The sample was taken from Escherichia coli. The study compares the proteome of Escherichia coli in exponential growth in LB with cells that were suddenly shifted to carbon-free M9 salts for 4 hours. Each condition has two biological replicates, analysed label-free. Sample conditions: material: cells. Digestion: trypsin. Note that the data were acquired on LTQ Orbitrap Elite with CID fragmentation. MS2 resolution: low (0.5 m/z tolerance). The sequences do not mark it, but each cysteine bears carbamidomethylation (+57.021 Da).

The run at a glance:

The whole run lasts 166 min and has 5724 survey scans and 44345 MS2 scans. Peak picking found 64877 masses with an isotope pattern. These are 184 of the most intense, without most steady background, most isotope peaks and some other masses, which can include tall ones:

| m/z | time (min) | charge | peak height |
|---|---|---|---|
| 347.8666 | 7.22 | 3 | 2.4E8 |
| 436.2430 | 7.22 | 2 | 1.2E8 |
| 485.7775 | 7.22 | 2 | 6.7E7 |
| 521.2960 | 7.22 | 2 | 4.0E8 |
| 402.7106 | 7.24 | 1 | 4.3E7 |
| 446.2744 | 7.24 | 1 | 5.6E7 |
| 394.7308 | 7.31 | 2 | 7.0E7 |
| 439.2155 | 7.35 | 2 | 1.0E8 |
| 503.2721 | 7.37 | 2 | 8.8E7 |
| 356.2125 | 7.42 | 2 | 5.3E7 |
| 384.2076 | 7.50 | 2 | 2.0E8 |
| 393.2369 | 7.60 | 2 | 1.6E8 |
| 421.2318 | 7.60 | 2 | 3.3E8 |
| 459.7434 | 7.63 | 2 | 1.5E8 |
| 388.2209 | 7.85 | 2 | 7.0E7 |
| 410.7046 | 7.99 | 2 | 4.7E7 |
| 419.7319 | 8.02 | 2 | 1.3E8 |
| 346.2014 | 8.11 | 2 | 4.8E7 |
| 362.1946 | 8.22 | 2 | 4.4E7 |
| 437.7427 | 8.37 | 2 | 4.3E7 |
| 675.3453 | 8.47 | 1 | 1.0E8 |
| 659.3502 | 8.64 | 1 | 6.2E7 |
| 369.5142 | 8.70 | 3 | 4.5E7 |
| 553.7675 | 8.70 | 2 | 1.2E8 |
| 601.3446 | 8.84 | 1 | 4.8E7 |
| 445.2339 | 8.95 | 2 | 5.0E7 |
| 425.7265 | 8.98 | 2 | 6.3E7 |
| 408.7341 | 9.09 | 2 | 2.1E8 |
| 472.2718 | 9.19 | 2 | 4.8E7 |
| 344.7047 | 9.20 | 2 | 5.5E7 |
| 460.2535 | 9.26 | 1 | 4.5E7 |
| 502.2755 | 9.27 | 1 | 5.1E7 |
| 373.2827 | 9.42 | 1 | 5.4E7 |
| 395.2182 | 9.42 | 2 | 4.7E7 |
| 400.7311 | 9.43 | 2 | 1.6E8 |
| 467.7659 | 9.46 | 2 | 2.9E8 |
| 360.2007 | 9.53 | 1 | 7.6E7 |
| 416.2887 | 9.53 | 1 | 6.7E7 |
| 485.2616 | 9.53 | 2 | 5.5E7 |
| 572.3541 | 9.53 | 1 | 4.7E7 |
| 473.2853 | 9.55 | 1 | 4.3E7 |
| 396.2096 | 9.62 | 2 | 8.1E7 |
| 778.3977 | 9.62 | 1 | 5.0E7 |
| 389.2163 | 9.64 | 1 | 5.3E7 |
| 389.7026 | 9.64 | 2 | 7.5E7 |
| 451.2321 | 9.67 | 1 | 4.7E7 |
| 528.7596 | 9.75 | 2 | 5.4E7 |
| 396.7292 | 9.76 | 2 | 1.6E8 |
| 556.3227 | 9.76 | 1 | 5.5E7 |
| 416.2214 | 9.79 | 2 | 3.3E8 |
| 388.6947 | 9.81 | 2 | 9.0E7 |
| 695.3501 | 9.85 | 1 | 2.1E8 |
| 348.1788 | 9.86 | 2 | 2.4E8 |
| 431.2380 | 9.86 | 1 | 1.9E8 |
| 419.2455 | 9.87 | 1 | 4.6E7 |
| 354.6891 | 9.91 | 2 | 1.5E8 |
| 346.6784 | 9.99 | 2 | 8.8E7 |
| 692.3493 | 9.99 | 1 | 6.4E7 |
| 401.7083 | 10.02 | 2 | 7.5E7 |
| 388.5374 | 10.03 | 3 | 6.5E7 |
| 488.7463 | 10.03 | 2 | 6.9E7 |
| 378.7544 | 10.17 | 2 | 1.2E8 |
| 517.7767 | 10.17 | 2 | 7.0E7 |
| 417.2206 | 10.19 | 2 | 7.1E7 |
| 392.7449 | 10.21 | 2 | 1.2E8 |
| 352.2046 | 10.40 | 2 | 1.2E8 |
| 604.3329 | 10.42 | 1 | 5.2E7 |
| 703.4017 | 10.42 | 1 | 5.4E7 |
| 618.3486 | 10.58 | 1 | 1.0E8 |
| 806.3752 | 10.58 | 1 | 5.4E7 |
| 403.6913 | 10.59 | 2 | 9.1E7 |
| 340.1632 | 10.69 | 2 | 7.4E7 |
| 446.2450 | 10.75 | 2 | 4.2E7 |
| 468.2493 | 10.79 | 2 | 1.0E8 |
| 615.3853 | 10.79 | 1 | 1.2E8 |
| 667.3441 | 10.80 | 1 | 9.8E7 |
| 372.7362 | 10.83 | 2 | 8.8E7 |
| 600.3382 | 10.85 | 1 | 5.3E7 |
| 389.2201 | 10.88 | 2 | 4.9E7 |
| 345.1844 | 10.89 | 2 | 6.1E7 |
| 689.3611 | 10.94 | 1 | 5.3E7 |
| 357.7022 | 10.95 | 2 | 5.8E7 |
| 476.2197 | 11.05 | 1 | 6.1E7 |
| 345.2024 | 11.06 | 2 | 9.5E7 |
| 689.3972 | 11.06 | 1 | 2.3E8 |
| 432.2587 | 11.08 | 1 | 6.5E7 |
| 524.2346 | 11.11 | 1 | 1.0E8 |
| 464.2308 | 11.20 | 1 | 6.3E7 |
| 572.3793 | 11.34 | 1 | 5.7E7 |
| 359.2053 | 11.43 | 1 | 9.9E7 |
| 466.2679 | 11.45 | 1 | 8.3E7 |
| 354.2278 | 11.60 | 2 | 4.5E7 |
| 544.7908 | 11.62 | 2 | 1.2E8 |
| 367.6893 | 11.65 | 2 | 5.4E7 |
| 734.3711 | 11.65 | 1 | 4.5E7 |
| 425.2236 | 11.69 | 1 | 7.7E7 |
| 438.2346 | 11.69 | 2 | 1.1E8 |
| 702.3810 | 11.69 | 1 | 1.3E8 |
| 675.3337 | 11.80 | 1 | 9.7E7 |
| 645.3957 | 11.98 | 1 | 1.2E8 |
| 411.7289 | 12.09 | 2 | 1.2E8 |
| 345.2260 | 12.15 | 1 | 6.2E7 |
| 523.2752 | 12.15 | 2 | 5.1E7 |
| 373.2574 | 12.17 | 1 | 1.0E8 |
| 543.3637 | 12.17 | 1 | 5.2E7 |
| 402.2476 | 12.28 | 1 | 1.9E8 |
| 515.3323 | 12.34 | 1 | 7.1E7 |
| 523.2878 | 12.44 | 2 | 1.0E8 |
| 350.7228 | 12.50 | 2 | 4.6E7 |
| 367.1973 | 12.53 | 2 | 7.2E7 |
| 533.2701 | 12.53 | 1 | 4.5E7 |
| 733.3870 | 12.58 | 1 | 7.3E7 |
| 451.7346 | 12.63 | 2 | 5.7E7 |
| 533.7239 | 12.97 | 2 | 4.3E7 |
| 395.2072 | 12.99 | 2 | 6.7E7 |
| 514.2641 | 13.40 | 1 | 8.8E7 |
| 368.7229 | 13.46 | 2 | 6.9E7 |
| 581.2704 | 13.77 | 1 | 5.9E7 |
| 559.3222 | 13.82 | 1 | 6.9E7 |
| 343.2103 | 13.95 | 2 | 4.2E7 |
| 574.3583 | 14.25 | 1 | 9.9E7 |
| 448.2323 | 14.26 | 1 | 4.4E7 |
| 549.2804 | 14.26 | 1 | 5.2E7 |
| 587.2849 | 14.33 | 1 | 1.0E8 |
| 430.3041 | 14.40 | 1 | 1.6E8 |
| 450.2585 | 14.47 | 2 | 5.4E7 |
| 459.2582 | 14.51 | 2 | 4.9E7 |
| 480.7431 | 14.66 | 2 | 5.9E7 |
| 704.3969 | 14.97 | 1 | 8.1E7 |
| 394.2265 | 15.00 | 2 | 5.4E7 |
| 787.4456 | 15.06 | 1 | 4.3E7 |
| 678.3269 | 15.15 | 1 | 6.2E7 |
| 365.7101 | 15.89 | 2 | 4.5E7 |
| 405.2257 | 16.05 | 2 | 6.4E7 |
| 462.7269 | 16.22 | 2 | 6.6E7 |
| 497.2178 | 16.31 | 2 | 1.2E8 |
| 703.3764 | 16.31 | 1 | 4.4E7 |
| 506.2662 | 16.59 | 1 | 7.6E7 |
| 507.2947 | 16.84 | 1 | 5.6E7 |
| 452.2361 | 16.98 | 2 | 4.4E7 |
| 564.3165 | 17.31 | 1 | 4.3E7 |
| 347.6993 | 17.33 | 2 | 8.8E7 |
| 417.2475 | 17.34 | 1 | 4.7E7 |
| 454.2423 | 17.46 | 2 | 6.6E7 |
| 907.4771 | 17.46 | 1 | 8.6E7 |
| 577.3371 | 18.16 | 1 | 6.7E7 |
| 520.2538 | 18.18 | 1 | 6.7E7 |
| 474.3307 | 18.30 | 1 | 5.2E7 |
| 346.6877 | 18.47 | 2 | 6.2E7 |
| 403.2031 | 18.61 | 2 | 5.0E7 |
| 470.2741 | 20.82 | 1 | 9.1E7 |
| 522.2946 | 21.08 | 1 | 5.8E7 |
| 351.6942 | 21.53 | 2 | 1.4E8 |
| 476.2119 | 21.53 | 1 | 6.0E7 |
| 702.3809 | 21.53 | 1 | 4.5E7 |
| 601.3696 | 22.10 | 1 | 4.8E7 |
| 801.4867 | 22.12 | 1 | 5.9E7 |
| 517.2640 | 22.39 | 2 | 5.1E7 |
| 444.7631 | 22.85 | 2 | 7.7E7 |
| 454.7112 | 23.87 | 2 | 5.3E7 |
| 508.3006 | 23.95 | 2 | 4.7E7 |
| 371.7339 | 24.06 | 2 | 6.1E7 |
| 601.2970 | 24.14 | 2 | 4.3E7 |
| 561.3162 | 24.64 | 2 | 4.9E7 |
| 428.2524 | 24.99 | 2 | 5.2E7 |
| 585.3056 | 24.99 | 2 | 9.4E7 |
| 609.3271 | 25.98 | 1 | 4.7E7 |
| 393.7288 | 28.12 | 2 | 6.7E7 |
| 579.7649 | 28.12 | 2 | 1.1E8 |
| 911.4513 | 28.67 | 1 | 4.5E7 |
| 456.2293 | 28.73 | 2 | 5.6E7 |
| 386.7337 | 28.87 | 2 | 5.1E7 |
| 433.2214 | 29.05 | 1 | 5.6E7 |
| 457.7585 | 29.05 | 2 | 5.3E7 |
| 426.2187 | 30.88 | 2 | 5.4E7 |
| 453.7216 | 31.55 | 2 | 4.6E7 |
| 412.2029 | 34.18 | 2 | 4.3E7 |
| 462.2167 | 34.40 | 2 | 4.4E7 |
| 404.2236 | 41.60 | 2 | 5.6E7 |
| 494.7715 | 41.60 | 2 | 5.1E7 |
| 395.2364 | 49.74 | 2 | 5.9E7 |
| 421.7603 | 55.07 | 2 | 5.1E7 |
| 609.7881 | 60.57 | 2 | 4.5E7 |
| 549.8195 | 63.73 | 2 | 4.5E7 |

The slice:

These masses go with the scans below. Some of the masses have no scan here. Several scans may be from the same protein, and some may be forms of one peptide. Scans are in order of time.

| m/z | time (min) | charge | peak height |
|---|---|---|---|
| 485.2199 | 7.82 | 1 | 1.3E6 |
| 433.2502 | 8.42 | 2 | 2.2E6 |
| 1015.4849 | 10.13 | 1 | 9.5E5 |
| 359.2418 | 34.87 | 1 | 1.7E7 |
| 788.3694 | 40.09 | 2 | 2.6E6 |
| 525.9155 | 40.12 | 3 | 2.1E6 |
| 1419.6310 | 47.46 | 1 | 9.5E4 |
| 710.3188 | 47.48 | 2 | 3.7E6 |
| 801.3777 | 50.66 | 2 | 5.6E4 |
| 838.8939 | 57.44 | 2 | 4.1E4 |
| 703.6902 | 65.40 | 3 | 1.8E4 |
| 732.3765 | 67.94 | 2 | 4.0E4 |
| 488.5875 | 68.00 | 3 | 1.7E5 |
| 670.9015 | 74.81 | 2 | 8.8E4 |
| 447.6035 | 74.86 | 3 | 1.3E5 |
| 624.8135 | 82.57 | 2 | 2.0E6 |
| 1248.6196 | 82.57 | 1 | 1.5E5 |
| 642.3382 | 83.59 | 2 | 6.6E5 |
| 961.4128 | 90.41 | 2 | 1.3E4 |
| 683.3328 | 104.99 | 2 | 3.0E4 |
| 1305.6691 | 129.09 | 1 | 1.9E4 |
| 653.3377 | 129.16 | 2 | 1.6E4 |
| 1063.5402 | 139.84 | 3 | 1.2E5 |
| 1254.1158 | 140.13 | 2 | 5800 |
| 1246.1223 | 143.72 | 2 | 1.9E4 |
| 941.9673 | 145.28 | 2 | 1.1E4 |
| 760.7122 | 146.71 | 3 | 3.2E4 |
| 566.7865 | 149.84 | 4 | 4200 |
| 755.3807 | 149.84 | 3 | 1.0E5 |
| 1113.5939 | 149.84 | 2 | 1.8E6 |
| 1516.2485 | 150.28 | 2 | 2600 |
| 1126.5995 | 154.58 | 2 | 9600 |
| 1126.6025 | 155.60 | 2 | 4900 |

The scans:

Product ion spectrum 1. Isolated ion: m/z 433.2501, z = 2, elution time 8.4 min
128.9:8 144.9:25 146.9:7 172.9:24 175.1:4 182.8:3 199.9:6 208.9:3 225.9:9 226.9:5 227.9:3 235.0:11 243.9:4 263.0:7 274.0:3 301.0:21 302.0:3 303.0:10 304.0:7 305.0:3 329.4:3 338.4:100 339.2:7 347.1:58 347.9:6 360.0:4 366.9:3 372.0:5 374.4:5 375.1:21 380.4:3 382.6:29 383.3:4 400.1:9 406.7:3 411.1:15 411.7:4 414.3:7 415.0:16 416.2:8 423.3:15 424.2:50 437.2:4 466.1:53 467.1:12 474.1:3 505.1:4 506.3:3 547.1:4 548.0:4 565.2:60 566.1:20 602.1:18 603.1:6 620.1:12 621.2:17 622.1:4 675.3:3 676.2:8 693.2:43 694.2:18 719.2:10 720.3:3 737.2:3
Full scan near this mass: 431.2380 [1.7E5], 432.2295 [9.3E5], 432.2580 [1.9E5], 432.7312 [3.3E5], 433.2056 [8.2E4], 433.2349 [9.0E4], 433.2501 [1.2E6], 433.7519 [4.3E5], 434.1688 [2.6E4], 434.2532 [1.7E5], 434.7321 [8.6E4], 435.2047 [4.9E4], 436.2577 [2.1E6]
Match: TAQVYRK
ID confidence: very strong
Protein: tRNA hydroxylation protein P (trhP, P76403)
Peak identities:
- 144.9: a2
- 146.9: y1
- 172.9: b2
- 301.0: b3
- 303.0: y2
- 347.1: y5(2+)
- 382.6: y6(2+)
- 400.1: b4
- 424.2: prec-18(2+)
- 466.1: y3
- 467.1: y3 13C
- 565.2: y4
- 566.1: y4 13C
- 675.3: y5-18
- 676.2: y5-17
- 693.2: y5
- 694.2: y5 13C
- 719.2: b6
- 720.3: b6 13C

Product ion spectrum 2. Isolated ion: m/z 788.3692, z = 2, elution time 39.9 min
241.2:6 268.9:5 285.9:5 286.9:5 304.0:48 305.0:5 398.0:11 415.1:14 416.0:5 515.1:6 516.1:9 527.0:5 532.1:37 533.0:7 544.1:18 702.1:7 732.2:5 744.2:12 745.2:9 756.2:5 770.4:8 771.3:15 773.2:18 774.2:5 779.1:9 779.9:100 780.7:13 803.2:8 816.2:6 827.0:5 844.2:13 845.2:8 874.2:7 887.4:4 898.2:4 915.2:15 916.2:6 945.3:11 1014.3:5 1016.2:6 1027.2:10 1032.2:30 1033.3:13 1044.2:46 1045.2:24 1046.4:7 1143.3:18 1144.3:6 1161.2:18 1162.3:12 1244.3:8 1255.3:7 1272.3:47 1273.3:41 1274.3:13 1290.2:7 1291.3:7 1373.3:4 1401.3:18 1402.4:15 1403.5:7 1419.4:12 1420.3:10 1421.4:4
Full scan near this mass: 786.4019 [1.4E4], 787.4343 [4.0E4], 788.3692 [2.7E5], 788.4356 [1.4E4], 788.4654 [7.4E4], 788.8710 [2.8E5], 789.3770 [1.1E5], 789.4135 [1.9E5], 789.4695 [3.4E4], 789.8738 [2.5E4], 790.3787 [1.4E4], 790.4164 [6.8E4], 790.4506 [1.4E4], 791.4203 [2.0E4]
Match: REEESAAAAEVEER
ID confidence: very strong
Protein: DNA-binding protein H-NS (hns, P0ACG0)
Peak identities:
- 268.9: b2-17
- 286.9: y2-17
- 304.0: y2
- 398.0: b3-17
- 415.1: b3
- 515.1: y4-17
- 516.1: a4
- 527.0: b4-17
- 532.1: y4
- 533.0: y4 13C
- 544.1: b4
- 702.1: b6
- 732.2: y6
- 756.2: b7-17
- 773.2: b7
- 774.2: b7 13C
- 779.1: prec-18(2+)
- 803.2: y7
- 816.2: a8
- 827.0: b8-17
- 844.2: b8
- 845.2: b8 13C
- 874.2: y8
- 898.2: b9-17
- 915.2: b9
- 916.2: b9 13C
- 945.3: y9
- 1014.3: y10-18
- 1016.2: a10
- 1027.2: b10-17
- 1032.2: y10
- 1033.3: y10 13C
- 1044.2: b10
- 1045.2: b10 13C
- 1143.3: b11
- 1161.2: y11
- 1162.3: y11 13C
- 1244.3: a12
- 1255.3: b12-17
- 1272.3: b12
- 1273.3: b12 13C
- 1290.2: y12
- 1291.3: y12 13C
- 1373.3: a13
- 1401.3: b13
- 1402.4: b13 13C
- 1419.4: y13
- 1420.3: y13 13C

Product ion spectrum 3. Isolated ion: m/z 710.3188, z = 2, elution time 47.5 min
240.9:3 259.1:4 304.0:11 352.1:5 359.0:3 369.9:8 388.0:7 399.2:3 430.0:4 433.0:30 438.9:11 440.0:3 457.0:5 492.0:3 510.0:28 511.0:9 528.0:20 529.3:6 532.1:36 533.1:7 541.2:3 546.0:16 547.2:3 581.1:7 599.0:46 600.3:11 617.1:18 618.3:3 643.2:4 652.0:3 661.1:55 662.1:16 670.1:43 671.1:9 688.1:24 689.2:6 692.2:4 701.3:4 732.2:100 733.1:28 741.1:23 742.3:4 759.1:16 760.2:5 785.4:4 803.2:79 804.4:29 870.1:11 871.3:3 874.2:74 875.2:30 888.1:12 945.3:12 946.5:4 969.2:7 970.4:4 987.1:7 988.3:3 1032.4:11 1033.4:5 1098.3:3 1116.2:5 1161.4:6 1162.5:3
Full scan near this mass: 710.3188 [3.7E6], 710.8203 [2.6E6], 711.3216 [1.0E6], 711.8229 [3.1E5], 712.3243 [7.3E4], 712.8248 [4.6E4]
Compared with scan 2, this peptide measures about 156.10 Da lighter. Recurring here: that scan's y2, y4, y6, y7, y8, y9, y10 and y11. Moved by the same mass: scan 2's b4 to 388.0 (b3 here), b6 to 546.0 (b5 here), b7 to 617.1 (b6 here), b8 to 688.1 (b7 here), b9 to 759.1 (b8 here).
Match: EEESAAAAEVEER
ID confidence: very strong
Protein: DNA-binding protein H-NS (hns, P0ACG0)
Peak identities:
- 240.9: b2-18
- 304.0: y2
- 369.9: b3-18
- 388.0: b3
- 433.0: y3
- 457.0: b4-18
- 528.0: b5-18
- 532.1: y4
- 533.1: y4 13C
- 546.0: b5
- 581.1: y11(2+)
- 599.0: b6-18
- 617.1: b6
- 618.3: b6 13C
- 643.2: y5-18
- 661.1: y5
- 662.1: y5 13C
- 670.1: b7-18
- 671.1: b7-18 13C
- 688.1: b7
- 689.2: b7 13C
- 701.3: prec-18(2+)
- 732.2: y6
- 733.1: y6 13C
- 741.1: b8-18
- 742.3: b8-18 13C
- 759.1: b8
- 760.2: b8 13C
- 803.2: y7
- 804.4: y7 13C
- 870.1: b9-18
- 871.3: b9-18 13C
- 874.2: y8
- 875.2: y8 13C
- 888.1: b9
- 945.3: y9
- 969.2: b10-18
- 970.4: b10-18 13C
- 987.1: b10
- 988.3: b10 13C
- 1032.4: y10
- 1033.4: y10 13C
- 1098.3: b11-18
- 1116.2: b11
- 1161.4: y11
- 1162.5: y11 13C

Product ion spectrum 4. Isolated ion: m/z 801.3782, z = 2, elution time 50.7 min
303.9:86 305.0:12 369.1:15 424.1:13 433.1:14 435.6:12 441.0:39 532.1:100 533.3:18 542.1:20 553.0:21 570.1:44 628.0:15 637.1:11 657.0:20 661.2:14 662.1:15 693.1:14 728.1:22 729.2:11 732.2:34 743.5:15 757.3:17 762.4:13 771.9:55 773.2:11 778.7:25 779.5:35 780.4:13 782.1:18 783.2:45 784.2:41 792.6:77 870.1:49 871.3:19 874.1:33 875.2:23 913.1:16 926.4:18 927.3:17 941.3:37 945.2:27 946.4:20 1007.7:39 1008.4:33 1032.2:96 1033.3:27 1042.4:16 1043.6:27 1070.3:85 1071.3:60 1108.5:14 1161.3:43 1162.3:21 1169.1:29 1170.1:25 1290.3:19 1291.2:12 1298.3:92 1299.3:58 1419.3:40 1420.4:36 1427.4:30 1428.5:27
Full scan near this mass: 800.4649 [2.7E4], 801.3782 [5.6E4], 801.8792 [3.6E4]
Against scan 2, this peptide measures about 26.02 Da heavier. Shared peaks include scan 2's y4, y6, y8, y9, y10, y11, y12 and y13. Moved by the same mass: that scan's b3 to 441.0, b4 to 570.1, b6 to 728.1, b8 to 870.1, b9 to 941.3.
Match: [Delta:H(2)C(2)]-REEESAAAAEVEER
ID confidence: strong
Protein: DNA-binding protein H-NS (hns, P0ACG0)
Peak identities:
- 303.9: y2
- 424.1: b3-17
- 433.1: y3
- 435.6: b8(2+)
- 441.0: b3
- 532.1: y4
- 533.3: y4 13C
- 542.1: a4
- 553.0: b4-17
- 570.1: b4
- 657.0: b5
- 661.2: y5
- 728.1: b6
- 729.2: b6 13C
- 732.2: y6
- 782.1: b7-17
- 870.1: b8
- 871.3: b8 13C
- 874.1: y8
- 875.2: y8 13C
- 941.3: b9
- 945.2: y9
- 946.4: y9 13C
- 1032.2: y10
- 1033.3: y10 13C
- 1070.3: b10
- 1071.3: b10 13C
- 1161.3: y11
- 1162.3: y11 13C
- 1290.3: y12
- 1291.2: y12 13C
- 1298.3: b12
- 1299.3: b12 13C
- 1419.3: y13
- 1420.4: y13 13C
- 1427.4: b13
- 1428.5: b13 13C

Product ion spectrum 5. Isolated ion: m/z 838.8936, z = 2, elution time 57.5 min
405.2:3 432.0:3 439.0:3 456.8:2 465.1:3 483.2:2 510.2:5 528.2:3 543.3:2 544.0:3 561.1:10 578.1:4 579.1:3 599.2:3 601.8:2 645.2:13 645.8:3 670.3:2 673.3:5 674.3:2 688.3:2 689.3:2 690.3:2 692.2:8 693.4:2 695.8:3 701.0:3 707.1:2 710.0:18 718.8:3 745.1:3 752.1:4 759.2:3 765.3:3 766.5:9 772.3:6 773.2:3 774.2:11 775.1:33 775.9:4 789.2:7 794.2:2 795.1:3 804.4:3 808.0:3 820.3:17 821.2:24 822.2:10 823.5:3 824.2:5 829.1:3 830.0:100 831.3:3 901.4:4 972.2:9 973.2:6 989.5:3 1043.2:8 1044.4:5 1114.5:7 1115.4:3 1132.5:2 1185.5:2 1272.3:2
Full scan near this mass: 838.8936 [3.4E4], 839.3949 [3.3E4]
Against scan 3, this peptide measures about 257.15 Da heavier. Recurring here: scan 3's b7 and b8. Shifted by that mass, divided by the ion's charge: that scan's y2 to 561.1 (y4 here), y3 to 690.3 (y5 here), y6 to 989.5 (y8 here), y11(2+) to 710.0 (y13(2+) here).
Match: EEESAAAAEVEERTR
ID confidence: very strong
Protein: DNA-binding protein H-NS (hns, P0ACG0)
Peak identities:
- 528.2: b5-18
- 543.3: y4-18
- 561.1: y4
- 599.2: b6-18
- 645.2: y12(2+)
- 670.3: b7-18
- 673.3: y5-17
- 674.3: y5-17 13C
- 688.3: b7
- 690.3: y5
- 710.0: y13(2+)
- 759.2: b8
- 774.2: y14(2+)
- 830.0: prec-18(2+)
- 901.4: y7-17
- 989.5: y8

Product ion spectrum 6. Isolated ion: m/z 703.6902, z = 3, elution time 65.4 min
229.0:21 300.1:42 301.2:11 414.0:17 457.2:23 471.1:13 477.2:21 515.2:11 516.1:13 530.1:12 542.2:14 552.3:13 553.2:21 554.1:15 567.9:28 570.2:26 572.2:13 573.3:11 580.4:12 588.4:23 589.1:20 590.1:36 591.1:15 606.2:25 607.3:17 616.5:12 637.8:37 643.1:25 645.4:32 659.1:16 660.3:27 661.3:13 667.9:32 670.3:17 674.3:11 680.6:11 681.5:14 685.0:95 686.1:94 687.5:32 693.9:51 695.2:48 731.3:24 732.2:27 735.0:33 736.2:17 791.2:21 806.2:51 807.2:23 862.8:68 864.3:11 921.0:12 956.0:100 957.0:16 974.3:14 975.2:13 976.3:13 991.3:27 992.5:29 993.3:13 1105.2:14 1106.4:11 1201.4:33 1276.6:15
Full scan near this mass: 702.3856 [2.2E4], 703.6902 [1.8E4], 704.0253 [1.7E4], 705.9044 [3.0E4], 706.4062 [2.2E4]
Match: VVADLYKADAEKAEETSNR
ID confidence: very strong
Protein: Protein YdgH (ydgH, P76177)
Peak identities:
- 477.2: y4
- 567.9: y10(2+)
- 588.4: b11(2+)
- 589.1: y5-17
- 606.2: y5
- 637.8: y17(3+)
- 687.5: b13(2+)
- 735.0: y6
- 736.2: y6 13C
- 806.2: y7
- 807.2: y7 13C
- 862.8: y15(2+)
- 956.0: y17(2+)

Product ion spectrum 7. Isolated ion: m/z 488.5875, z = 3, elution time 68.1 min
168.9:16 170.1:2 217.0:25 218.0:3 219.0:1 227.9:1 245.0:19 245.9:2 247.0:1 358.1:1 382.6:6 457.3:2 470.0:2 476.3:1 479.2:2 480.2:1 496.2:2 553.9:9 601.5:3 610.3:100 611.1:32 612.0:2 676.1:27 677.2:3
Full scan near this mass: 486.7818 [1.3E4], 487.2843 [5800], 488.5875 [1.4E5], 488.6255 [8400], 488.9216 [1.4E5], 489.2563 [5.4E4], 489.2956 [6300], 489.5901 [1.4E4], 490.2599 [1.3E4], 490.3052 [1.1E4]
Match: IMIDLDGTENKSK
ID confidence: very strong
Protein: Enolase (eno, P0A6Q1)
Peak identities:
- 217.0: y2-17 or a2
- 245.0: b2
- 382.6: y7(2+)
- 553.9: y10(2+)
- 601.5: y11-18(2+)
- 610.3: y11(2+)
- 676.1: y12(2+)

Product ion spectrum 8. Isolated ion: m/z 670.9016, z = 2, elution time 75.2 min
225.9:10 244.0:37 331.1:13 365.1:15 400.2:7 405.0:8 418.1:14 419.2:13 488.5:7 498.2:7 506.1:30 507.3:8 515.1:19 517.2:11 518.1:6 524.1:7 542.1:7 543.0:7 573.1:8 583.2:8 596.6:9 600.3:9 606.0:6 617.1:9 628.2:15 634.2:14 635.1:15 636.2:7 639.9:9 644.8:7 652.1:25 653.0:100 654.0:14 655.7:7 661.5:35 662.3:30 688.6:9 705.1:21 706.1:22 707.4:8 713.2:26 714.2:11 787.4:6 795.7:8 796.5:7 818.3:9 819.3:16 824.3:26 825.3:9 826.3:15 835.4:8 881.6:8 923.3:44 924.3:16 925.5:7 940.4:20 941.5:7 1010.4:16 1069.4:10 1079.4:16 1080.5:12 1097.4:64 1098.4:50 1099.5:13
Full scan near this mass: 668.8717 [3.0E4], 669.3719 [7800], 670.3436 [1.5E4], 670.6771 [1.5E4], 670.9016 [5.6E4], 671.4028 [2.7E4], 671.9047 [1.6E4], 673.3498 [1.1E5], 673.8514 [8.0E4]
Match: SASIRIPVVSSPK
ID confidence: very strong
Protein: Glutamine synthetase (glnA, P0A9C7)
Peak identities:
- 225.9: y2-18
- 244.0: y2
- 331.1: y3
- 418.1: y4
- 498.2: b5-17
- 506.1: b10(2+)
- 515.1: b5
- 517.2: y5
- 628.2: b6
- 661.5: prec-18(2+)
- 713.2: y7
- 714.2: y7 13C
- 824.3: b8
- 825.3: b8 13C
- 826.3: y8
- 923.3: b9
- 924.3: b9 13C
- 1010.4: b10
- 1069.4: a11
- 1079.4: b11-18
- 1080.5: b11-18 13C
- 1097.4: b11
- 1098.4: b11 13C

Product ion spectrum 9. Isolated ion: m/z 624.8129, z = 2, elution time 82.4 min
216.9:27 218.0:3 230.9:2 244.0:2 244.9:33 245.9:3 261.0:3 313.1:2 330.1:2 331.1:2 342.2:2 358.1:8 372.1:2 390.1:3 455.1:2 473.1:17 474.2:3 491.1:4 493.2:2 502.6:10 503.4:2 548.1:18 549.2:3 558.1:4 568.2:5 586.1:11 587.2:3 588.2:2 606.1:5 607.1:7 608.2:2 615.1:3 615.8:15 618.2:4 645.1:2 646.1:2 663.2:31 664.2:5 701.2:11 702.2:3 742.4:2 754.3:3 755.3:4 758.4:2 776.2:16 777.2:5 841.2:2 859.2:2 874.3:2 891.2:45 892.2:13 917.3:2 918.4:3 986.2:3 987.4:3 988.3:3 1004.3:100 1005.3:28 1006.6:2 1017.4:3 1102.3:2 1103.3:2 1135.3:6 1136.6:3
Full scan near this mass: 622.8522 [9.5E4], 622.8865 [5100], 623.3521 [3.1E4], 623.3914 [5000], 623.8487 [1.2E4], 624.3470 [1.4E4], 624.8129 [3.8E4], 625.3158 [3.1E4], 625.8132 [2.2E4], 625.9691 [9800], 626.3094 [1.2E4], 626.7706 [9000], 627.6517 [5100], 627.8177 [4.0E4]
Match: IMIDLDGTENK
ID confidence: very strong
Protein: Enolase (eno, P0A6Q1)
Peak identities:
- 216.9: a2
- 244.9: b2
- 261.0: y2
- 330.1: a3
- 358.1: b3
- 372.1: y3-18
- 390.1: y3
- 455.1: b4-18
- 473.1: b4
- 474.2: b4 13C
- 491.1: y4
- 502.6: y9(2+)
- 548.1: y5
- 549.2: y5 13C
- 586.1: b5
- 587.2: b5 13C
- 615.8: prec-18(2+)
- 645.1: y6-18
- 663.2: y6
- 664.2: y6 13C
- 701.2: b6
- 702.2: b6 13C
- 776.2: y7
- 777.2: y7 13C
- 859.2: b8
- 874.3: y8-17
- 891.2: y8
- 892.2: y8 13C
- 986.2: y9-18
- 987.4: y9-17
- 988.3: b9
- 1004.3: y9
- 1005.3: y9 13C
- 1135.3: y10

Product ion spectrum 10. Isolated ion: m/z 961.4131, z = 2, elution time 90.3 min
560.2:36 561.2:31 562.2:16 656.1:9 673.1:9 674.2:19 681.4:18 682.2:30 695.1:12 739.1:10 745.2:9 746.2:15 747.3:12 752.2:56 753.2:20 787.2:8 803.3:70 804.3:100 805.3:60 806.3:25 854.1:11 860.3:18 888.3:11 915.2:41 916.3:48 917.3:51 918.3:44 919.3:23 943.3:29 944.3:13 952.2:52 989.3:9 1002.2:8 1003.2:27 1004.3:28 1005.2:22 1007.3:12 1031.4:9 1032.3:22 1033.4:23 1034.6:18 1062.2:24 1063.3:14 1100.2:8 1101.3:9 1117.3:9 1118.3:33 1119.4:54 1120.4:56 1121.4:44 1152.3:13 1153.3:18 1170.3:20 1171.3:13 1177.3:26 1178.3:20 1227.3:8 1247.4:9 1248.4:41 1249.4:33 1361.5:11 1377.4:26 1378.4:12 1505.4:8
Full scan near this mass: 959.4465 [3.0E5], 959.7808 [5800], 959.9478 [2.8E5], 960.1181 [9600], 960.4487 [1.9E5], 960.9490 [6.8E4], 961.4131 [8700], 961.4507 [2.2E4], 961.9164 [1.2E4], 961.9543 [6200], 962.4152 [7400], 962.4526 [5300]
Match: SEVTQEADFYGSMDGASK
ID confidence: very strong
Protein: Flagellar biosynthesis protein FlhA (flhA, P76298)
Peak identities:
- 656.1: b6-18
- 674.2: b6
- 695.1: y7
- 745.2: b7
- 752.2: y8
- 804.3: y15(2+)
- 860.3: b8
- 915.2: y9
- 952.2: prec-18(2+)
- 989.3: b9-18
- 1007.3: b9
- 1062.2: y10
- 1063.3: y10 13C
- 1152.3: b10-18
- 1153.3: b10-17
- 1170.3: b10
- 1171.3: b10 13C
- 1177.3: y11
- 1178.3: y11 13C
- 1227.3: b11
- 1248.4: y12
- 1249.4: y12 13C
- 1377.4: y13
- 1378.4: y13 13C
- 1505.4: y14

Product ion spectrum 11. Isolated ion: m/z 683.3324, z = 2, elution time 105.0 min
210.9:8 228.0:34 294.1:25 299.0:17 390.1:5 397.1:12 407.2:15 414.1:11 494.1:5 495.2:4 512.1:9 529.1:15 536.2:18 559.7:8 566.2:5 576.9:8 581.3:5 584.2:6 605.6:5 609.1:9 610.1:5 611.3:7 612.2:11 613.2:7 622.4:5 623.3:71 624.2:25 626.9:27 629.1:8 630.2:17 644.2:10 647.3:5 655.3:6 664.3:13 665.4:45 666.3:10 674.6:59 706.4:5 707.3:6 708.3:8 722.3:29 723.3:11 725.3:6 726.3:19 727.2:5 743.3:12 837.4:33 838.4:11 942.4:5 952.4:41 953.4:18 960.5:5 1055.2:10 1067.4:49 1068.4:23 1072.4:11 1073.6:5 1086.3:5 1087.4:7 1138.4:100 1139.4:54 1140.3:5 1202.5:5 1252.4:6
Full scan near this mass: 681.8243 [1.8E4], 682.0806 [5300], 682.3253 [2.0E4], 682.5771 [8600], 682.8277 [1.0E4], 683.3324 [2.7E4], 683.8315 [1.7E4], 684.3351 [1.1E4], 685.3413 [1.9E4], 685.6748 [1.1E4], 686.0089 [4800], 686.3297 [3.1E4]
Match: LNADDDVSEIFK
ID confidence: very strong
Protein: Anaerobic ribonucleoside-triphosphate reductase (nrdD, P28903)
Peak identities:
- 210.9: b2-17
- 228.0: b2
- 294.1: y2
- 299.0: b3
- 390.1: y3-17
- 397.1: b4-17
- 407.2: y3
- 414.1: b4
- 512.1: b5-17
- 529.1: b5
- 536.2: y4
- 623.3: y5
- 624.2: y5 13C
- 626.9: y11(2+)
- 644.2: b6
- 674.6: prec-18(2+)
- 722.3: y6
- 723.3: y6 13C
- 725.3: b7-18
- 726.3: b7-17
- 727.2: b7-17 13C
- 743.3: b7
- 837.4: y7
- 838.4: y7 13C
- 942.4: b9-17
- 952.4: y8
- 953.4: y8 13C
- 1067.4: y9
- 1068.4: y9 13C
- 1072.4: b10
- 1138.4: y10
- 1139.4: y10 13C
- 1202.5: b11-17
- 1252.4: y11

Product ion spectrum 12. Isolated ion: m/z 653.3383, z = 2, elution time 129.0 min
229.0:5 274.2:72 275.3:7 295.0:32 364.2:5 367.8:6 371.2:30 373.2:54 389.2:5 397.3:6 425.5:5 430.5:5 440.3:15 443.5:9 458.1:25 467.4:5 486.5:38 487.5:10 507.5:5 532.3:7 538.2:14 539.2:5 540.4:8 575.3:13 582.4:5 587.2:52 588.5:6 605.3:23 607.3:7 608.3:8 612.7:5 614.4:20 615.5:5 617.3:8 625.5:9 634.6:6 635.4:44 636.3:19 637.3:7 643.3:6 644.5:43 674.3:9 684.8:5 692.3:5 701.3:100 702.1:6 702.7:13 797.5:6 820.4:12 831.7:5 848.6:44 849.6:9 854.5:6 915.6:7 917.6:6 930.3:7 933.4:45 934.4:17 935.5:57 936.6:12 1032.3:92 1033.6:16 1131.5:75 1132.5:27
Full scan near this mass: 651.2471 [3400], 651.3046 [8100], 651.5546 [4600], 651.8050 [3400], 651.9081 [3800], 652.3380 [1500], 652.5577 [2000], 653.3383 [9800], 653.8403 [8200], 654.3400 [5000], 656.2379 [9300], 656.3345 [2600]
Match: [Gln->pyro-Glu]-QAGMSFSQLVVR
ID confidence: very strong
Protein: D-alanine--D-alanine ligase B (ddlB, Q8X9Y6)
Peak identities:
- 274.2: y2
- 371.2: b4
- 373.2: y3
- 440.3: b5-18
- 458.1: b5
- 486.5: y4
- 487.5: y4 13C
- 587.2: b6-18
- 605.3: b6
- 614.4: y5
- 615.5: y5 13C
- 644.5: prec-18(2+)
- 674.3: b7-18
- 692.3: b7
- 701.3: y6
- 820.4: b8
- 848.6: y7
- 849.6: y7 13C
- 917.6: y8-18
- 933.4: b9
- 934.4: b9 13C
- 935.5: y8
- 936.6: y8 13C
- 1032.3: b10
- 1131.5: b11
- 1132.5: b11 13C

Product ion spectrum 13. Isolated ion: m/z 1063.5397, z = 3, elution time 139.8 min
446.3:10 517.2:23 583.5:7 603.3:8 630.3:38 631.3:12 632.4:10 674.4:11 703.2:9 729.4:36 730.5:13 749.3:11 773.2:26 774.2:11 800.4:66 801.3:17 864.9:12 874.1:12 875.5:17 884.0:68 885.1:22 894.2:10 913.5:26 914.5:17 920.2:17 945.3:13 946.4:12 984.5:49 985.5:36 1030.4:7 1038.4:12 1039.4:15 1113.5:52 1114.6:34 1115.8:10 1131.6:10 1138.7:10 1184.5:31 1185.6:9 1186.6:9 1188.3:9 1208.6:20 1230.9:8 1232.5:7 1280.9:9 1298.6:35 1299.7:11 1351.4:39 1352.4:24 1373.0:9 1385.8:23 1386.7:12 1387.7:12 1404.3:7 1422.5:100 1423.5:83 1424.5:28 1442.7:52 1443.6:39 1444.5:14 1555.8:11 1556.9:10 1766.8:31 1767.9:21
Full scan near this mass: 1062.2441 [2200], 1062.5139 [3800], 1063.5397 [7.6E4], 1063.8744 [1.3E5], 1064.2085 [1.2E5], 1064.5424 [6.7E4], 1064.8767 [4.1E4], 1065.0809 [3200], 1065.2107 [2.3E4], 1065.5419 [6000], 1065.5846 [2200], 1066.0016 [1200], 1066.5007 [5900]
Match: AKGMNTAVGDEGGYAPNLGSNAEALAVIAEAVK
ID confidence: very strong
Protein: Enolase (eno, P0A6Q1)
Peak identities:
- 446.3: y4
- 517.2: y5
- 603.3: b6
- 630.3: y6
- 631.3: y6 13C
- 729.4: y7
- 730.5: y7 13C
- 773.2: b8
- 774.2: b8 13C
- 800.4: y8
- 801.3: y8 13C
- 864.9: b18-18(2+)
- 874.1: b18(2+)
- 884.0: y18(2+)
- 913.5: y9
- 914.5: y9 13C
- 945.3: b10
- 984.5: y10
- 985.5: y10 13C
- 1030.4: b22-17(2+)
- 1038.4: b22(2+)
- 1113.5: y11
- 1114.6: y11 13C
- 1138.7: b24(2+)
- 1184.5: y12
- 1185.6: y12 13C
- 1188.3: b13
- 1208.6: y25(2+)
- 1230.9: b26(2+)
- 1298.6: y13
- 1299.7: y13 13C
- 1351.4: b14
- 1352.4: b14 13C
- 1385.8: y14
- 1386.7: y14 13C
- 1422.5: b15
- 1423.5: b15 13C
- 1442.7: y15
- 1443.6: y15 13C
- 1555.8: y16
- 1556.9: y16 13C
- 1766.8: y18
- 1767.9: y18 13C

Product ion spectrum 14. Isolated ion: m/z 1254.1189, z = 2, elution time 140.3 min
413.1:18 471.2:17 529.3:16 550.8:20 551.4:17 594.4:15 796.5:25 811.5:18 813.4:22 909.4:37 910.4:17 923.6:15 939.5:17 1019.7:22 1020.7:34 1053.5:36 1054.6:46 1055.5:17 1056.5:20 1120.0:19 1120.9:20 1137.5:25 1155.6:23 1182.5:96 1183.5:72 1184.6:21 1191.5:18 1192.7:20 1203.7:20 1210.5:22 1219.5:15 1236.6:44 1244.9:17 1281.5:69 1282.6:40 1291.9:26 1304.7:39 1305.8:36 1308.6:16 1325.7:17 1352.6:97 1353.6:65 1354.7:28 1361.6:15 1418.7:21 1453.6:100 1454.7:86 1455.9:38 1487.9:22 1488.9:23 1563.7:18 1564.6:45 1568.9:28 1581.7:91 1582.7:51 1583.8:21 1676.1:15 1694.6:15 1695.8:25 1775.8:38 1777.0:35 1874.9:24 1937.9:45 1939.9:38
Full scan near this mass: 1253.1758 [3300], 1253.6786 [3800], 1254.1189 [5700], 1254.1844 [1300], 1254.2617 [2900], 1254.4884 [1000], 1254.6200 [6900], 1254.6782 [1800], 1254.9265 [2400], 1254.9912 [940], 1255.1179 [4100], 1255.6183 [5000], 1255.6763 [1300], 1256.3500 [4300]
Match: NQVDINEIQTAVENQLM[Oxidation]SGPYK
ID confidence: very strong
Protein: Anaerobic ribonucleoside-triphosphate reductase (nrdD, P28903)
Peak identities:
- 811.5: y7
- 813.4: b7
- 909.4: b8-17
- 910.4: b8-17 13C
- 939.5: y8
- 1053.5: y9
- 1054.6: b9
- 1055.5: b9 13C
- 1137.5: b10-18
- 1155.6: b10
- 1182.5: y10
- 1183.5: y10 13C
- 1244.9: prec-18(2+)
- 1281.5: y11
- 1282.6: y11 13C
- 1308.6: b12-17
- 1325.7: b12
- 1352.6: y12
- 1353.6: y12 13C
- 1453.6: y13
- 1563.7: y14-18
- 1581.7: y14
- 1582.7: y14 13C
- 1937.9: y17

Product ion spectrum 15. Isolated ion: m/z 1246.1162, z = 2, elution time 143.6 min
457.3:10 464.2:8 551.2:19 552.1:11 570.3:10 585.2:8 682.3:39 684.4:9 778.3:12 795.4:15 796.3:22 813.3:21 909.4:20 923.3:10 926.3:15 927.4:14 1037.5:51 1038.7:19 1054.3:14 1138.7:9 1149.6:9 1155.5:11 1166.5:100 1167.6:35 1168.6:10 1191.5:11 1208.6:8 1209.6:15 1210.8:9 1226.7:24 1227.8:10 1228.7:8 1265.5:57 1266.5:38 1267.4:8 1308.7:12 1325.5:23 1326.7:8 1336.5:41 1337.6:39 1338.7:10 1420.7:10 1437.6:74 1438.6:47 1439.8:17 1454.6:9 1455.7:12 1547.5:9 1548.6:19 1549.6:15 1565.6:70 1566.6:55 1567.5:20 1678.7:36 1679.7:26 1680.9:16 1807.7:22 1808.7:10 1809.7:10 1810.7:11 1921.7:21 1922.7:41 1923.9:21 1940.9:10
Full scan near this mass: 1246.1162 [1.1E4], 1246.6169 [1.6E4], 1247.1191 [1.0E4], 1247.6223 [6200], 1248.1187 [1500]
Compared with scan 14, this peptide measures about 16.01 Da lighter. The peaks in common include scan 14's b7, b9, b10 and b12. Shifted by that mass: scan 14's y7 to 795.4, y8 to 923.3, y9 to 1037.5, y10 to 1166.5, y11 to 1265.5.
Match: NQVDINEIQTAVENQLMSGPYK
ID confidence: very strong
Protein: Anaerobic ribonucleoside-triphosphate reductase (nrdD, P28903)
Peak identities:
- 457.3: b4
- 464.2: y4
- 551.2: y5
- 570.3: b5
- 682.3: y6
- 684.4: b6
- 778.3: y7-17
- 795.4: y7
- 796.3: b7-17
- 813.3: b7
- 909.4: b8-17
- 923.3: y8
- 926.3: b8
- 1037.5: y9
- 1054.3: b9
- 1149.6: y10-17
- 1155.5: b10
- 1166.5: y10
- 1167.6: y10 13C
- 1208.6: b11-18
- 1226.7: b11
- 1227.8: b11 13C
- 1265.5: y11
- 1266.5: y11 13C
- 1325.5: b12
- 1326.7: b12 13C
- 1336.5: y12
- 1337.6: y12 13C
- 1437.6: y13
- 1438.6: y13 13C
- 1454.6: b13
- 1548.6: y14-17
- 1549.6: y14-17 13C
- 1565.6: y14
- 1566.6: y14 13C
- 1678.7: y15
- 1807.7: y16
- 1808.7: y16 13C
- 1921.7: y17
- 1922.7: b17-18
- 1940.9: b17

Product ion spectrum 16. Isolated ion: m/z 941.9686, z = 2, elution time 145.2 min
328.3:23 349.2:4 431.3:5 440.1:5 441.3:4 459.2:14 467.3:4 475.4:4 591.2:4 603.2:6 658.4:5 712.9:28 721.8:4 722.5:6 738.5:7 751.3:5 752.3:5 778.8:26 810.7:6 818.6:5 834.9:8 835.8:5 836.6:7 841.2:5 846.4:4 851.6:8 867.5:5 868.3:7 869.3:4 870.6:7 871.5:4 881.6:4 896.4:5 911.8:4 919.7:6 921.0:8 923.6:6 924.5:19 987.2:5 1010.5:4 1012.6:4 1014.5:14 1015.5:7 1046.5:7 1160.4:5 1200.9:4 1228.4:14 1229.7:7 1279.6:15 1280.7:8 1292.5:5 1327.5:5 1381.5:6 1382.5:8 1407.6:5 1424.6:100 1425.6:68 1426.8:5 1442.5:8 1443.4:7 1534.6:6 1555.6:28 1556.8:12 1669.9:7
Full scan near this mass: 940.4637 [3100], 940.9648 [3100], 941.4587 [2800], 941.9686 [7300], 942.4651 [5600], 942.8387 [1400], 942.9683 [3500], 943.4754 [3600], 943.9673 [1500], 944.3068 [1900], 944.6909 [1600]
Match: TIIMPVDVFEM[Oxidation]ELSDK
ID confidence: very strong
Protein: Universal stress protein G (uspG, Q8XBT3)
Peak identities:
- 328.3: b3
- 349.2: y3
- 431.3: a4
- 459.2: b4
- 591.2: y5
- 712.9: y12(2+)
- 752.3: b7-18
- 778.8: y13(2+)
- 834.9: y14(2+)
- 1014.5: y8
- 1015.5: y8 13C
- 1228.4: y10
- 1292.5: b11
- 1327.5: y11
- 1407.6: y12-17
- 1424.6: y12
- 1425.6: y12 13C
- 1534.6: b13
- 1555.6: y13
- 1556.8: y13 13C

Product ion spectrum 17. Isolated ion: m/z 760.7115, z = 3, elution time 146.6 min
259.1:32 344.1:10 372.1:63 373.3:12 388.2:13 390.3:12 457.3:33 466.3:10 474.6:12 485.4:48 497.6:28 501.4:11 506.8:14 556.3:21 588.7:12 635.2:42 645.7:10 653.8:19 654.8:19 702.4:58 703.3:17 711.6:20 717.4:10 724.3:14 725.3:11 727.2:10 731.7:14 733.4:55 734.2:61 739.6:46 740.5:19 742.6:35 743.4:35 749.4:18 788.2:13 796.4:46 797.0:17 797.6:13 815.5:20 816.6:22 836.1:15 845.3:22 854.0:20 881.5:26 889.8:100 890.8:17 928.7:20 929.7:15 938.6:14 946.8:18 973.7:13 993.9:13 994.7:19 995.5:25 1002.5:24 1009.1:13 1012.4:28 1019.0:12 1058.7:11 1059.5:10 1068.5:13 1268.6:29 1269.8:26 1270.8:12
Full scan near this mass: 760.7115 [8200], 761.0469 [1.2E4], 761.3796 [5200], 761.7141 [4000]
Match: EM[Oxidation]LIADGIDPNELLNSLAAVK plus a calcium ion in place of two protons (+37.947 Da), site not determined
ID confidence: strong
Protein: DNA-binding protein H-NS (hns, P0ACG0)
Peak identities:
- 259.1: b2-18
- 372.1: b3-18
- 388.2: y4
- 390.3: b3
- 501.4: y5
- 556.3: b5-18
- 635.2: y12(2+)
- 702.4: y7
- 703.3: y7 13C
- 711.6: y13(2+)
- 724.3: b13-18(2+)
- 733.4: b13(2+)
- 796.4: y15(2+)
- 815.5: y8
- 854.0: y16(2+)
- 889.8: y17(2+)
- 928.7: y9
- 1002.5: y19(2+)
- 1009.1: b19-18(2+)
- 1012.4: b9
- 1058.7: b20-18(2+)
- 1268.6: y12
- 1269.8: y12 13C

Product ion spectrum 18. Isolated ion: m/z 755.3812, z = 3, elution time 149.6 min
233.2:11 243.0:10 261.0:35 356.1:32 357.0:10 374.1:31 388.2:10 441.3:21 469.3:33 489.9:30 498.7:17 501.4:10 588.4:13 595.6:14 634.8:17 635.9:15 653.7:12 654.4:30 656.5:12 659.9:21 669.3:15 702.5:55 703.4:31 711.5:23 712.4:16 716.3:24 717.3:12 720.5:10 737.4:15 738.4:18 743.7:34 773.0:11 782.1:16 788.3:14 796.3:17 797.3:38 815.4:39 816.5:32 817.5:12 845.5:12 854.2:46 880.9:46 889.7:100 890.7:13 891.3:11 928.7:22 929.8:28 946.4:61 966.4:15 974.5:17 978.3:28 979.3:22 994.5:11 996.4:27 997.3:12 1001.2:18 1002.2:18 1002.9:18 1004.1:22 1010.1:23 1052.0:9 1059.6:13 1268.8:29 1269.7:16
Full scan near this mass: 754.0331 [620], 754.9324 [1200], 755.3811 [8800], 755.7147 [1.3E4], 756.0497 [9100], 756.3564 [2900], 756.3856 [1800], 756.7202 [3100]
Compared with scan 17, this peptide measures about 15.99 Da lighter. The peaks in common include scan 17's y7, y8, y9, y12, y12(2+), y16(2+), y17(2+) and y19(2+). Shifted by that mass: that scan's b3 to 374.1, b9 to 996.4.
Match: EMLIADGIDPNELLNSLAAVK + a calcium ion in place of two protons (+37.947 Da) (site open)
ID confidence: strong
Protein: DNA-binding protein H-NS (hns, P0ACG0)
Peak identities:
- 233.2: a2
- 243.0: b2-18
- 261.0: b2
- 356.1: b3-18 or b6(2+)
- 374.1: b3
- 388.2: y4
- 469.3: b4-18
- 501.4: y5
- 588.4: y6
- 634.8: y12(2+)
- 659.9: b12-18(2+)
- 702.5: y7
- 703.4: y7 13C
- 716.3: b13-18(2+)
- 773.0: b14-18(2+)
- 782.1: b14(2+)
- 815.4: y8
- 854.2: y16(2+)
- 889.7: y17(2+)
- 928.7: y9
- 946.4: y18(2+)
- 974.5: b18(2+)
- 978.3: b9-18
- 979.3: b9-18 13C
- 996.4: b9
- 997.3: b9 13C
- 1001.2: b19-18(2+)
- 1002.9: y19(2+)
- 1010.1: b19(2+)
- 1268.8: y12
- 1269.7: y12 13C

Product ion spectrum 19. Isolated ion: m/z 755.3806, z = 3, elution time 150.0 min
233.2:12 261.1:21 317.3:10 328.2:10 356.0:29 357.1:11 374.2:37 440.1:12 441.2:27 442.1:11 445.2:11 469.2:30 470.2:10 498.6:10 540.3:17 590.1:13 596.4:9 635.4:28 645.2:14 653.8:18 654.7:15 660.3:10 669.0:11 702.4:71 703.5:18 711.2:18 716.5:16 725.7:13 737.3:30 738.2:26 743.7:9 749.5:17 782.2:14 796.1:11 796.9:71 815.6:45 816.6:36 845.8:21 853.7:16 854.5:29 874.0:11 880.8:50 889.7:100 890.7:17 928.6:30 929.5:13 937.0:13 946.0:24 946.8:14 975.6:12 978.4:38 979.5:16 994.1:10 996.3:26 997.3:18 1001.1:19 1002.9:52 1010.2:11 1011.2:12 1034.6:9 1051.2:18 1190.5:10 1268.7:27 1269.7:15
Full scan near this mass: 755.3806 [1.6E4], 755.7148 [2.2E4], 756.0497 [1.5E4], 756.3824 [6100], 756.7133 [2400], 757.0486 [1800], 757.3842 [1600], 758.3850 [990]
The same precursor as scan 18 and at about the same time. Recurring here: scan 18's y7, y8, y9, y12, y16(2+), y17(2+), y18(2+) and y19(2+).
Match: EMLIADGIDPNELLNSLAAVK with a calcium ion in place of two protons (+37.947 Da) (unlocalised)
ID confidence: strong
Protein: DNA-binding protein H-NS (hns, P0ACG0)
Peak identities:
- 261.1: b2
- 317.3: y3
- 374.2: b3
- 540.3: b5-18
- 669.0: b12(2+)
- 702.4: y7
- 703.5: y7 13C
- 711.2: b6
- 716.5: b13-18(2+)
- 815.6: y8
- 853.7: y16(2+)
- 889.7: y17(2+)
- 928.6: y9
- 929.5: y9 13C
- 946.0: y18(2+)
- 978.4: b9-18
- 979.5: b9-18 13C
- 996.3: b9
- 997.3: b9 13C
- 1001.1: b19-18(2+)
- 1002.9: y19(2+)
- 1010.2: b19(2+)
- 1268.7: y12
- 1269.7: y12 13C

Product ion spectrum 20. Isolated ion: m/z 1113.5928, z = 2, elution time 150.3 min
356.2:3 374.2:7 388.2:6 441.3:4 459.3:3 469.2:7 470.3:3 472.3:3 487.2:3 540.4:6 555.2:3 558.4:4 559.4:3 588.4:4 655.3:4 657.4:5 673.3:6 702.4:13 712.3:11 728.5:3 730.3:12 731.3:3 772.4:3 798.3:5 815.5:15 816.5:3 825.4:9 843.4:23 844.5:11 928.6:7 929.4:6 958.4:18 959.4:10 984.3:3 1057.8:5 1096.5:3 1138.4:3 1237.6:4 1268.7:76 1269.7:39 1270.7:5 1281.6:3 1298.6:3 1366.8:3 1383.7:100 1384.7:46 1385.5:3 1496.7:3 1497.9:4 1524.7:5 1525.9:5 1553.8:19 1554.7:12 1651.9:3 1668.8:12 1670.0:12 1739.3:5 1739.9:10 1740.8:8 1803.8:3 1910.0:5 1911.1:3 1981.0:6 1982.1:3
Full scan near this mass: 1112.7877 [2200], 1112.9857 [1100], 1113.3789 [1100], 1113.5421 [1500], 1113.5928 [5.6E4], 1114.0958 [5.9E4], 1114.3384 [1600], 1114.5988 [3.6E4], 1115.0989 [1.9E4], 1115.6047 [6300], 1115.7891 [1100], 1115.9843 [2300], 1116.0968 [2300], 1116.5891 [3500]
Relative to scan 19, this peptide measures about 37.95 Da lighter. Recurring here: scan 19's b3, y7, y8, y9 and y12. Moved by the same mass: scan 19's b6 to 673.3, b9 to 958.4.
Match: EMLIADGIDPNELLNSLAAVK
ID confidence: very strong
Protein: DNA-binding protein H-NS (hns, P0ACG0)
Peak identities:
- 356.2: b3-18
- 374.2: b3
- 388.2: y4
- 459.3: a4
- 469.2: b4-18
- 487.2: b4
- 558.4: b5
- 588.4: y6
- 655.3: b6-18
- 673.3: b6
- 702.4: y7
- 712.3: b7-18
- 730.3: b7
- 731.3: b7 13C
- 815.5: y8
- 816.5: y8 13C
- 825.4: b8-18
- 843.4: b8
- 844.5: b8 13C
- 928.6: y9
- 958.4: b9
- 959.4: b9 13C
- 1268.7: y12
- 1269.7: y12 13C
- 1281.6: b12-17
- 1298.6: b12
- 1366.8: y13-17
- 1383.7: y13
- 1384.7: y13 13C
- 1524.7: b14
- 1525.9: b14 13C
- 1553.8: y15
- 1554.7: y15 13C
- 1651.9: y16-17
- 1668.8: y16
- 1670.0: y16 13C
- 1739.9: y17
- 1740.8: y17 13C
- 1910.0: b18
- 1911.1: b18 13C
- 1981.0: b19
- 1982.1: b19 13C

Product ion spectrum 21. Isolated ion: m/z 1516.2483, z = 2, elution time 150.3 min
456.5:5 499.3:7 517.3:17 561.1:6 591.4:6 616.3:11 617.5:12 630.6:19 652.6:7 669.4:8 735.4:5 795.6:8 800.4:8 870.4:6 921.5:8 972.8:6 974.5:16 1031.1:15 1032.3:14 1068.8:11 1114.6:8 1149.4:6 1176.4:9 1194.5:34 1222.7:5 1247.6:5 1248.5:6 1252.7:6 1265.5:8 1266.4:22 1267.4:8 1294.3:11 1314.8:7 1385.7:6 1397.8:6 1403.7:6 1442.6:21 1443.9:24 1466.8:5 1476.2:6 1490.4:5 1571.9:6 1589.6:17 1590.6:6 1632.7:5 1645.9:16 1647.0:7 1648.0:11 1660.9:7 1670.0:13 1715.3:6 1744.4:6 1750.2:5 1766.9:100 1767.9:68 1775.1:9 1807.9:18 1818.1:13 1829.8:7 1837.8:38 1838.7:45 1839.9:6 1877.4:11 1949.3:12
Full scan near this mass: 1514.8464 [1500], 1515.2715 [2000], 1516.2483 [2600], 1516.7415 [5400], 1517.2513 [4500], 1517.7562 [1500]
Match: [Delta:H(2)C(2)]-GM[Oxidation]NTAVGDEGGYAPNLGSNAEALAVIAEAVK
ID confidence: very weak
Protein: Enolase (eno, P0A6Q1), if the peptide is right
Peak identities:
- 517.3: y5 or b5
- 616.3: b6
- 630.6: y6
- 800.4: y8
- 974.5: b10
- 1031.1: b11
- 1176.4: b12-18
- 1194.5: b12
- 1247.6: b13-18
- 1248.5: b13-17
- 1265.5: b13
- 1385.7: y14
- 1442.6: y15
- 1589.6: b16
- 1590.6: b16 13C
- 1670.0: y17
- 1766.9: y18
- 1767.9: y18 13C
- 1829.8: b19-18
- 1837.8: y19
- 1838.7: y19 13C

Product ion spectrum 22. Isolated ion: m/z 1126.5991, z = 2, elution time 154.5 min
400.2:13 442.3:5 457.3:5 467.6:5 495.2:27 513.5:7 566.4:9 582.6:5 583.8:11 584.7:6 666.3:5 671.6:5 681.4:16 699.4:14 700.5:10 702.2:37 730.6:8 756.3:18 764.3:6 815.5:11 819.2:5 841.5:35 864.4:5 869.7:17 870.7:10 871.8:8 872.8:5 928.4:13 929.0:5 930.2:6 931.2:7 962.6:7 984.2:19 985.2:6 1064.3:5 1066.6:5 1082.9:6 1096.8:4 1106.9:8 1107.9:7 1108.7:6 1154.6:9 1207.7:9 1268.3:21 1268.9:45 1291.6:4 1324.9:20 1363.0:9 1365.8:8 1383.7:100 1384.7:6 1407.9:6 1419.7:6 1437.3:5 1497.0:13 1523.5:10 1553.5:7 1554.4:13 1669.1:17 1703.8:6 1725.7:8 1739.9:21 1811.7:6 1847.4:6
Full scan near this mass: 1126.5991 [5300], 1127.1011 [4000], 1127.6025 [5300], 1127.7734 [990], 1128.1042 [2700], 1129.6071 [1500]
Relative to scan 20, the neutral mass is about 26.01 Da heavier. The peaks in common include that scan's y7, y8, y9, y12, y13, y16 and y17. Moved by the same mass: that scan's b3 to 400.2, b4 to 513.5, b6 to 699.4, b7 to 756.3, b8 to 869.7.
Match: [Delta:H(2)C(2)]-EMLIADGIDPNELLNSLAAVK
ID confidence: strong
Protein: DNA-binding protein H-NS (hns, P0ACG0)
Peak identities:
- 400.2: b3
- 495.2: b4-18
- 513.5: b4
- 566.4: b5-18
- 671.6: a6
- 681.4: b6-18
- 699.4: b6
- 702.2: y7
- 756.3: b7
- 815.5: y8
- 841.5: a8
- 869.7: b8
- 928.4: y9
- 1154.6: y11-17
- 1268.9: y12
- 1365.8: y13-18
- 1383.7: y13
- 1384.7: y13 13C
- 1419.7: b13-18
- 1497.0: y14
- 1669.1: y16
- 1739.9: y17

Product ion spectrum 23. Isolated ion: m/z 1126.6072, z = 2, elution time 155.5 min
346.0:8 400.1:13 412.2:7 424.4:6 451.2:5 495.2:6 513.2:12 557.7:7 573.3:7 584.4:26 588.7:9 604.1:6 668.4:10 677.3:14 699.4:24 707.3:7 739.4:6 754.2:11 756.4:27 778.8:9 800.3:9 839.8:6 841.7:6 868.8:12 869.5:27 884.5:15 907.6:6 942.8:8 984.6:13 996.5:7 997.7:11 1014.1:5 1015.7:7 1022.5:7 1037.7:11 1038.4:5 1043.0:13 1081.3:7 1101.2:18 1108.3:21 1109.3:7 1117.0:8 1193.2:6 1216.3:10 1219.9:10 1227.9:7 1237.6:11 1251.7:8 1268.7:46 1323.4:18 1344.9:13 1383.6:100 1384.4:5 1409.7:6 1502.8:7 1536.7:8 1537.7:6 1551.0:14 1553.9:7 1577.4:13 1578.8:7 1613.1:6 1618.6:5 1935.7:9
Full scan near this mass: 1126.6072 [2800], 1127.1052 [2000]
Same precursor as scan 22. Recurring here: scan 22's b3, b4, b6, b7, b8, y12 and y13.
Match: [Delta:H(2)C(2)]-EMLIADGIDPNELLNSLAAVK
ID confidence: strong
Protein: DNA-binding protein H-NS (hns, P0ACG0)
Peak identities:
- 400.1: b3
- 495.2: b4-18
- 513.2: b4
- 584.4: b5
- 699.4: b6
- 756.4: b7
- 869.5: b8
- 984.6: b9
- 1251.7: y12-17
- 1268.7: y12
- 1383.6: y13
- 1409.7: a13
- 1553.9: y15

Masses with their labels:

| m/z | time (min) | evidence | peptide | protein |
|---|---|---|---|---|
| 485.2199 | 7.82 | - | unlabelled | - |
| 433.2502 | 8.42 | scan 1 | TAQVYRK | trhP |
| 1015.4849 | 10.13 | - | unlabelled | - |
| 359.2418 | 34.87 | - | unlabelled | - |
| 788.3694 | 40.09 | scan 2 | REEESAAAAEVEER | hns |
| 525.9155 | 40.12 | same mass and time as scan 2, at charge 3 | REEESAAAAEVEER | hns |
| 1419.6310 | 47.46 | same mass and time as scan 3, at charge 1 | EEESAAAAEVEER | hns |
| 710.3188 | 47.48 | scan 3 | EEESAAAAEVEER | hns |
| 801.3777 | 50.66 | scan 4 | [Delta:H(2)C(2)]-REEESAAAAEVEER | hns |
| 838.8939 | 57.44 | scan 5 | EEESAAAAEVEERTR | hns |
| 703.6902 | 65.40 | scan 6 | VVADLYKADAEKAEETSNR | ydgH |
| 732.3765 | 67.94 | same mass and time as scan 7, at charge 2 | IMIDLDGTENKSK | eno |
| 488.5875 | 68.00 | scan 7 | IMIDLDGTENKSK | eno |
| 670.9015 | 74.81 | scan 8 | SASIRIPVVSSPK | glnA |
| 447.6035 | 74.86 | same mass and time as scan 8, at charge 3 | SASIRIPVVSSPK | glnA |
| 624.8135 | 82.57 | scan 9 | IMIDLDGTENK | eno |
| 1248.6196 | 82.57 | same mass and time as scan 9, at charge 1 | IMIDLDGTENK | eno |
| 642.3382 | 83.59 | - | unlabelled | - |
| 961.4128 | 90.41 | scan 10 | SEVTQEADFYGSMDGASK | flhA |
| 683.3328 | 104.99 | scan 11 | LNADDDVSEIFK | nrdD |
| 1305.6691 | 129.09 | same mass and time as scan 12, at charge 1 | [Gln->pyro-Glu]-QAGMSFSQLVVR | ddlB |
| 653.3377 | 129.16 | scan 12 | [Gln->pyro-Glu]-QAGMSFSQLVVR | ddlB |
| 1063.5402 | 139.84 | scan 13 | AKGMNTAVGDEGGYAPNLGSNAEALAVIAEAVK | eno |
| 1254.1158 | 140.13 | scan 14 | NQVDINEIQTAVENQLM[Oxidation]SGPYK | nrdD |
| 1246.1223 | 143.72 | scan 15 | NQVDINEIQTAVENQLMSGPYK | nrdD |
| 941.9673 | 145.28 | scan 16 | TIIMPVDVFEM[Oxidation]ELSDK | uspG |
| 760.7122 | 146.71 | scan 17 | EM[Oxidation]LIADGIDPNELLNSLAAVK with a calcium ion in place of two protons (+37.947 Da) (unlocalised) | hns |
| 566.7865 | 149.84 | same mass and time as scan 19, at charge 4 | EMLIADGIDPNELLNSLAAVK and a calcium ion in place of two protons (+37.947 Da), position not fixed by the fragments | hns |
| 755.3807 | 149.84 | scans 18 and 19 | EMLIADGIDPNELLNSLAAVK with a calcium ion in place of two protons (+37.947 Da); the site is not settled | hns |
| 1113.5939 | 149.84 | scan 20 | EMLIADGIDPNELLNSLAAVK | hns |
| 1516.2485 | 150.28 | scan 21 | [Delta:H(2)C(2)]-GM[Oxidation]NTAVGDEGGYAPNLGSNAEALAVIAEAVK (only a guess) | eno, if the peptide is right |
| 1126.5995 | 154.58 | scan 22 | [Delta:H(2)C(2)]-EMLIADGIDPNELLNSLAAVK | hns |
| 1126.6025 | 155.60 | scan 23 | [Delta:H(2)C(2)]-EMLIADGIDPNELLNSLAAVK | hns |

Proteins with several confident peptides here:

- Scans 2, 3, 4, 5, 17, 18, 19, 20, 22 and 23: 4 peptides of DNA-binding protein H-NS (hns, P0ACG0). These scans cover residues 41-56 and 63-83 of its 137 residues.
- Scans 7, 9 and 13: 3 peptides of Enolase (eno, P0A6Q1). These scans cover residues 93-105 and 199-231 of its 432 residues. Scan 21 may belong here too.
- Scans 11, 14 and 15: 2 peptides of Anaerobic ribonucleoside-triphosphate reductase (nrdD, P28903). These scans cover residues 54-75 and 470-481 of its 712 residues.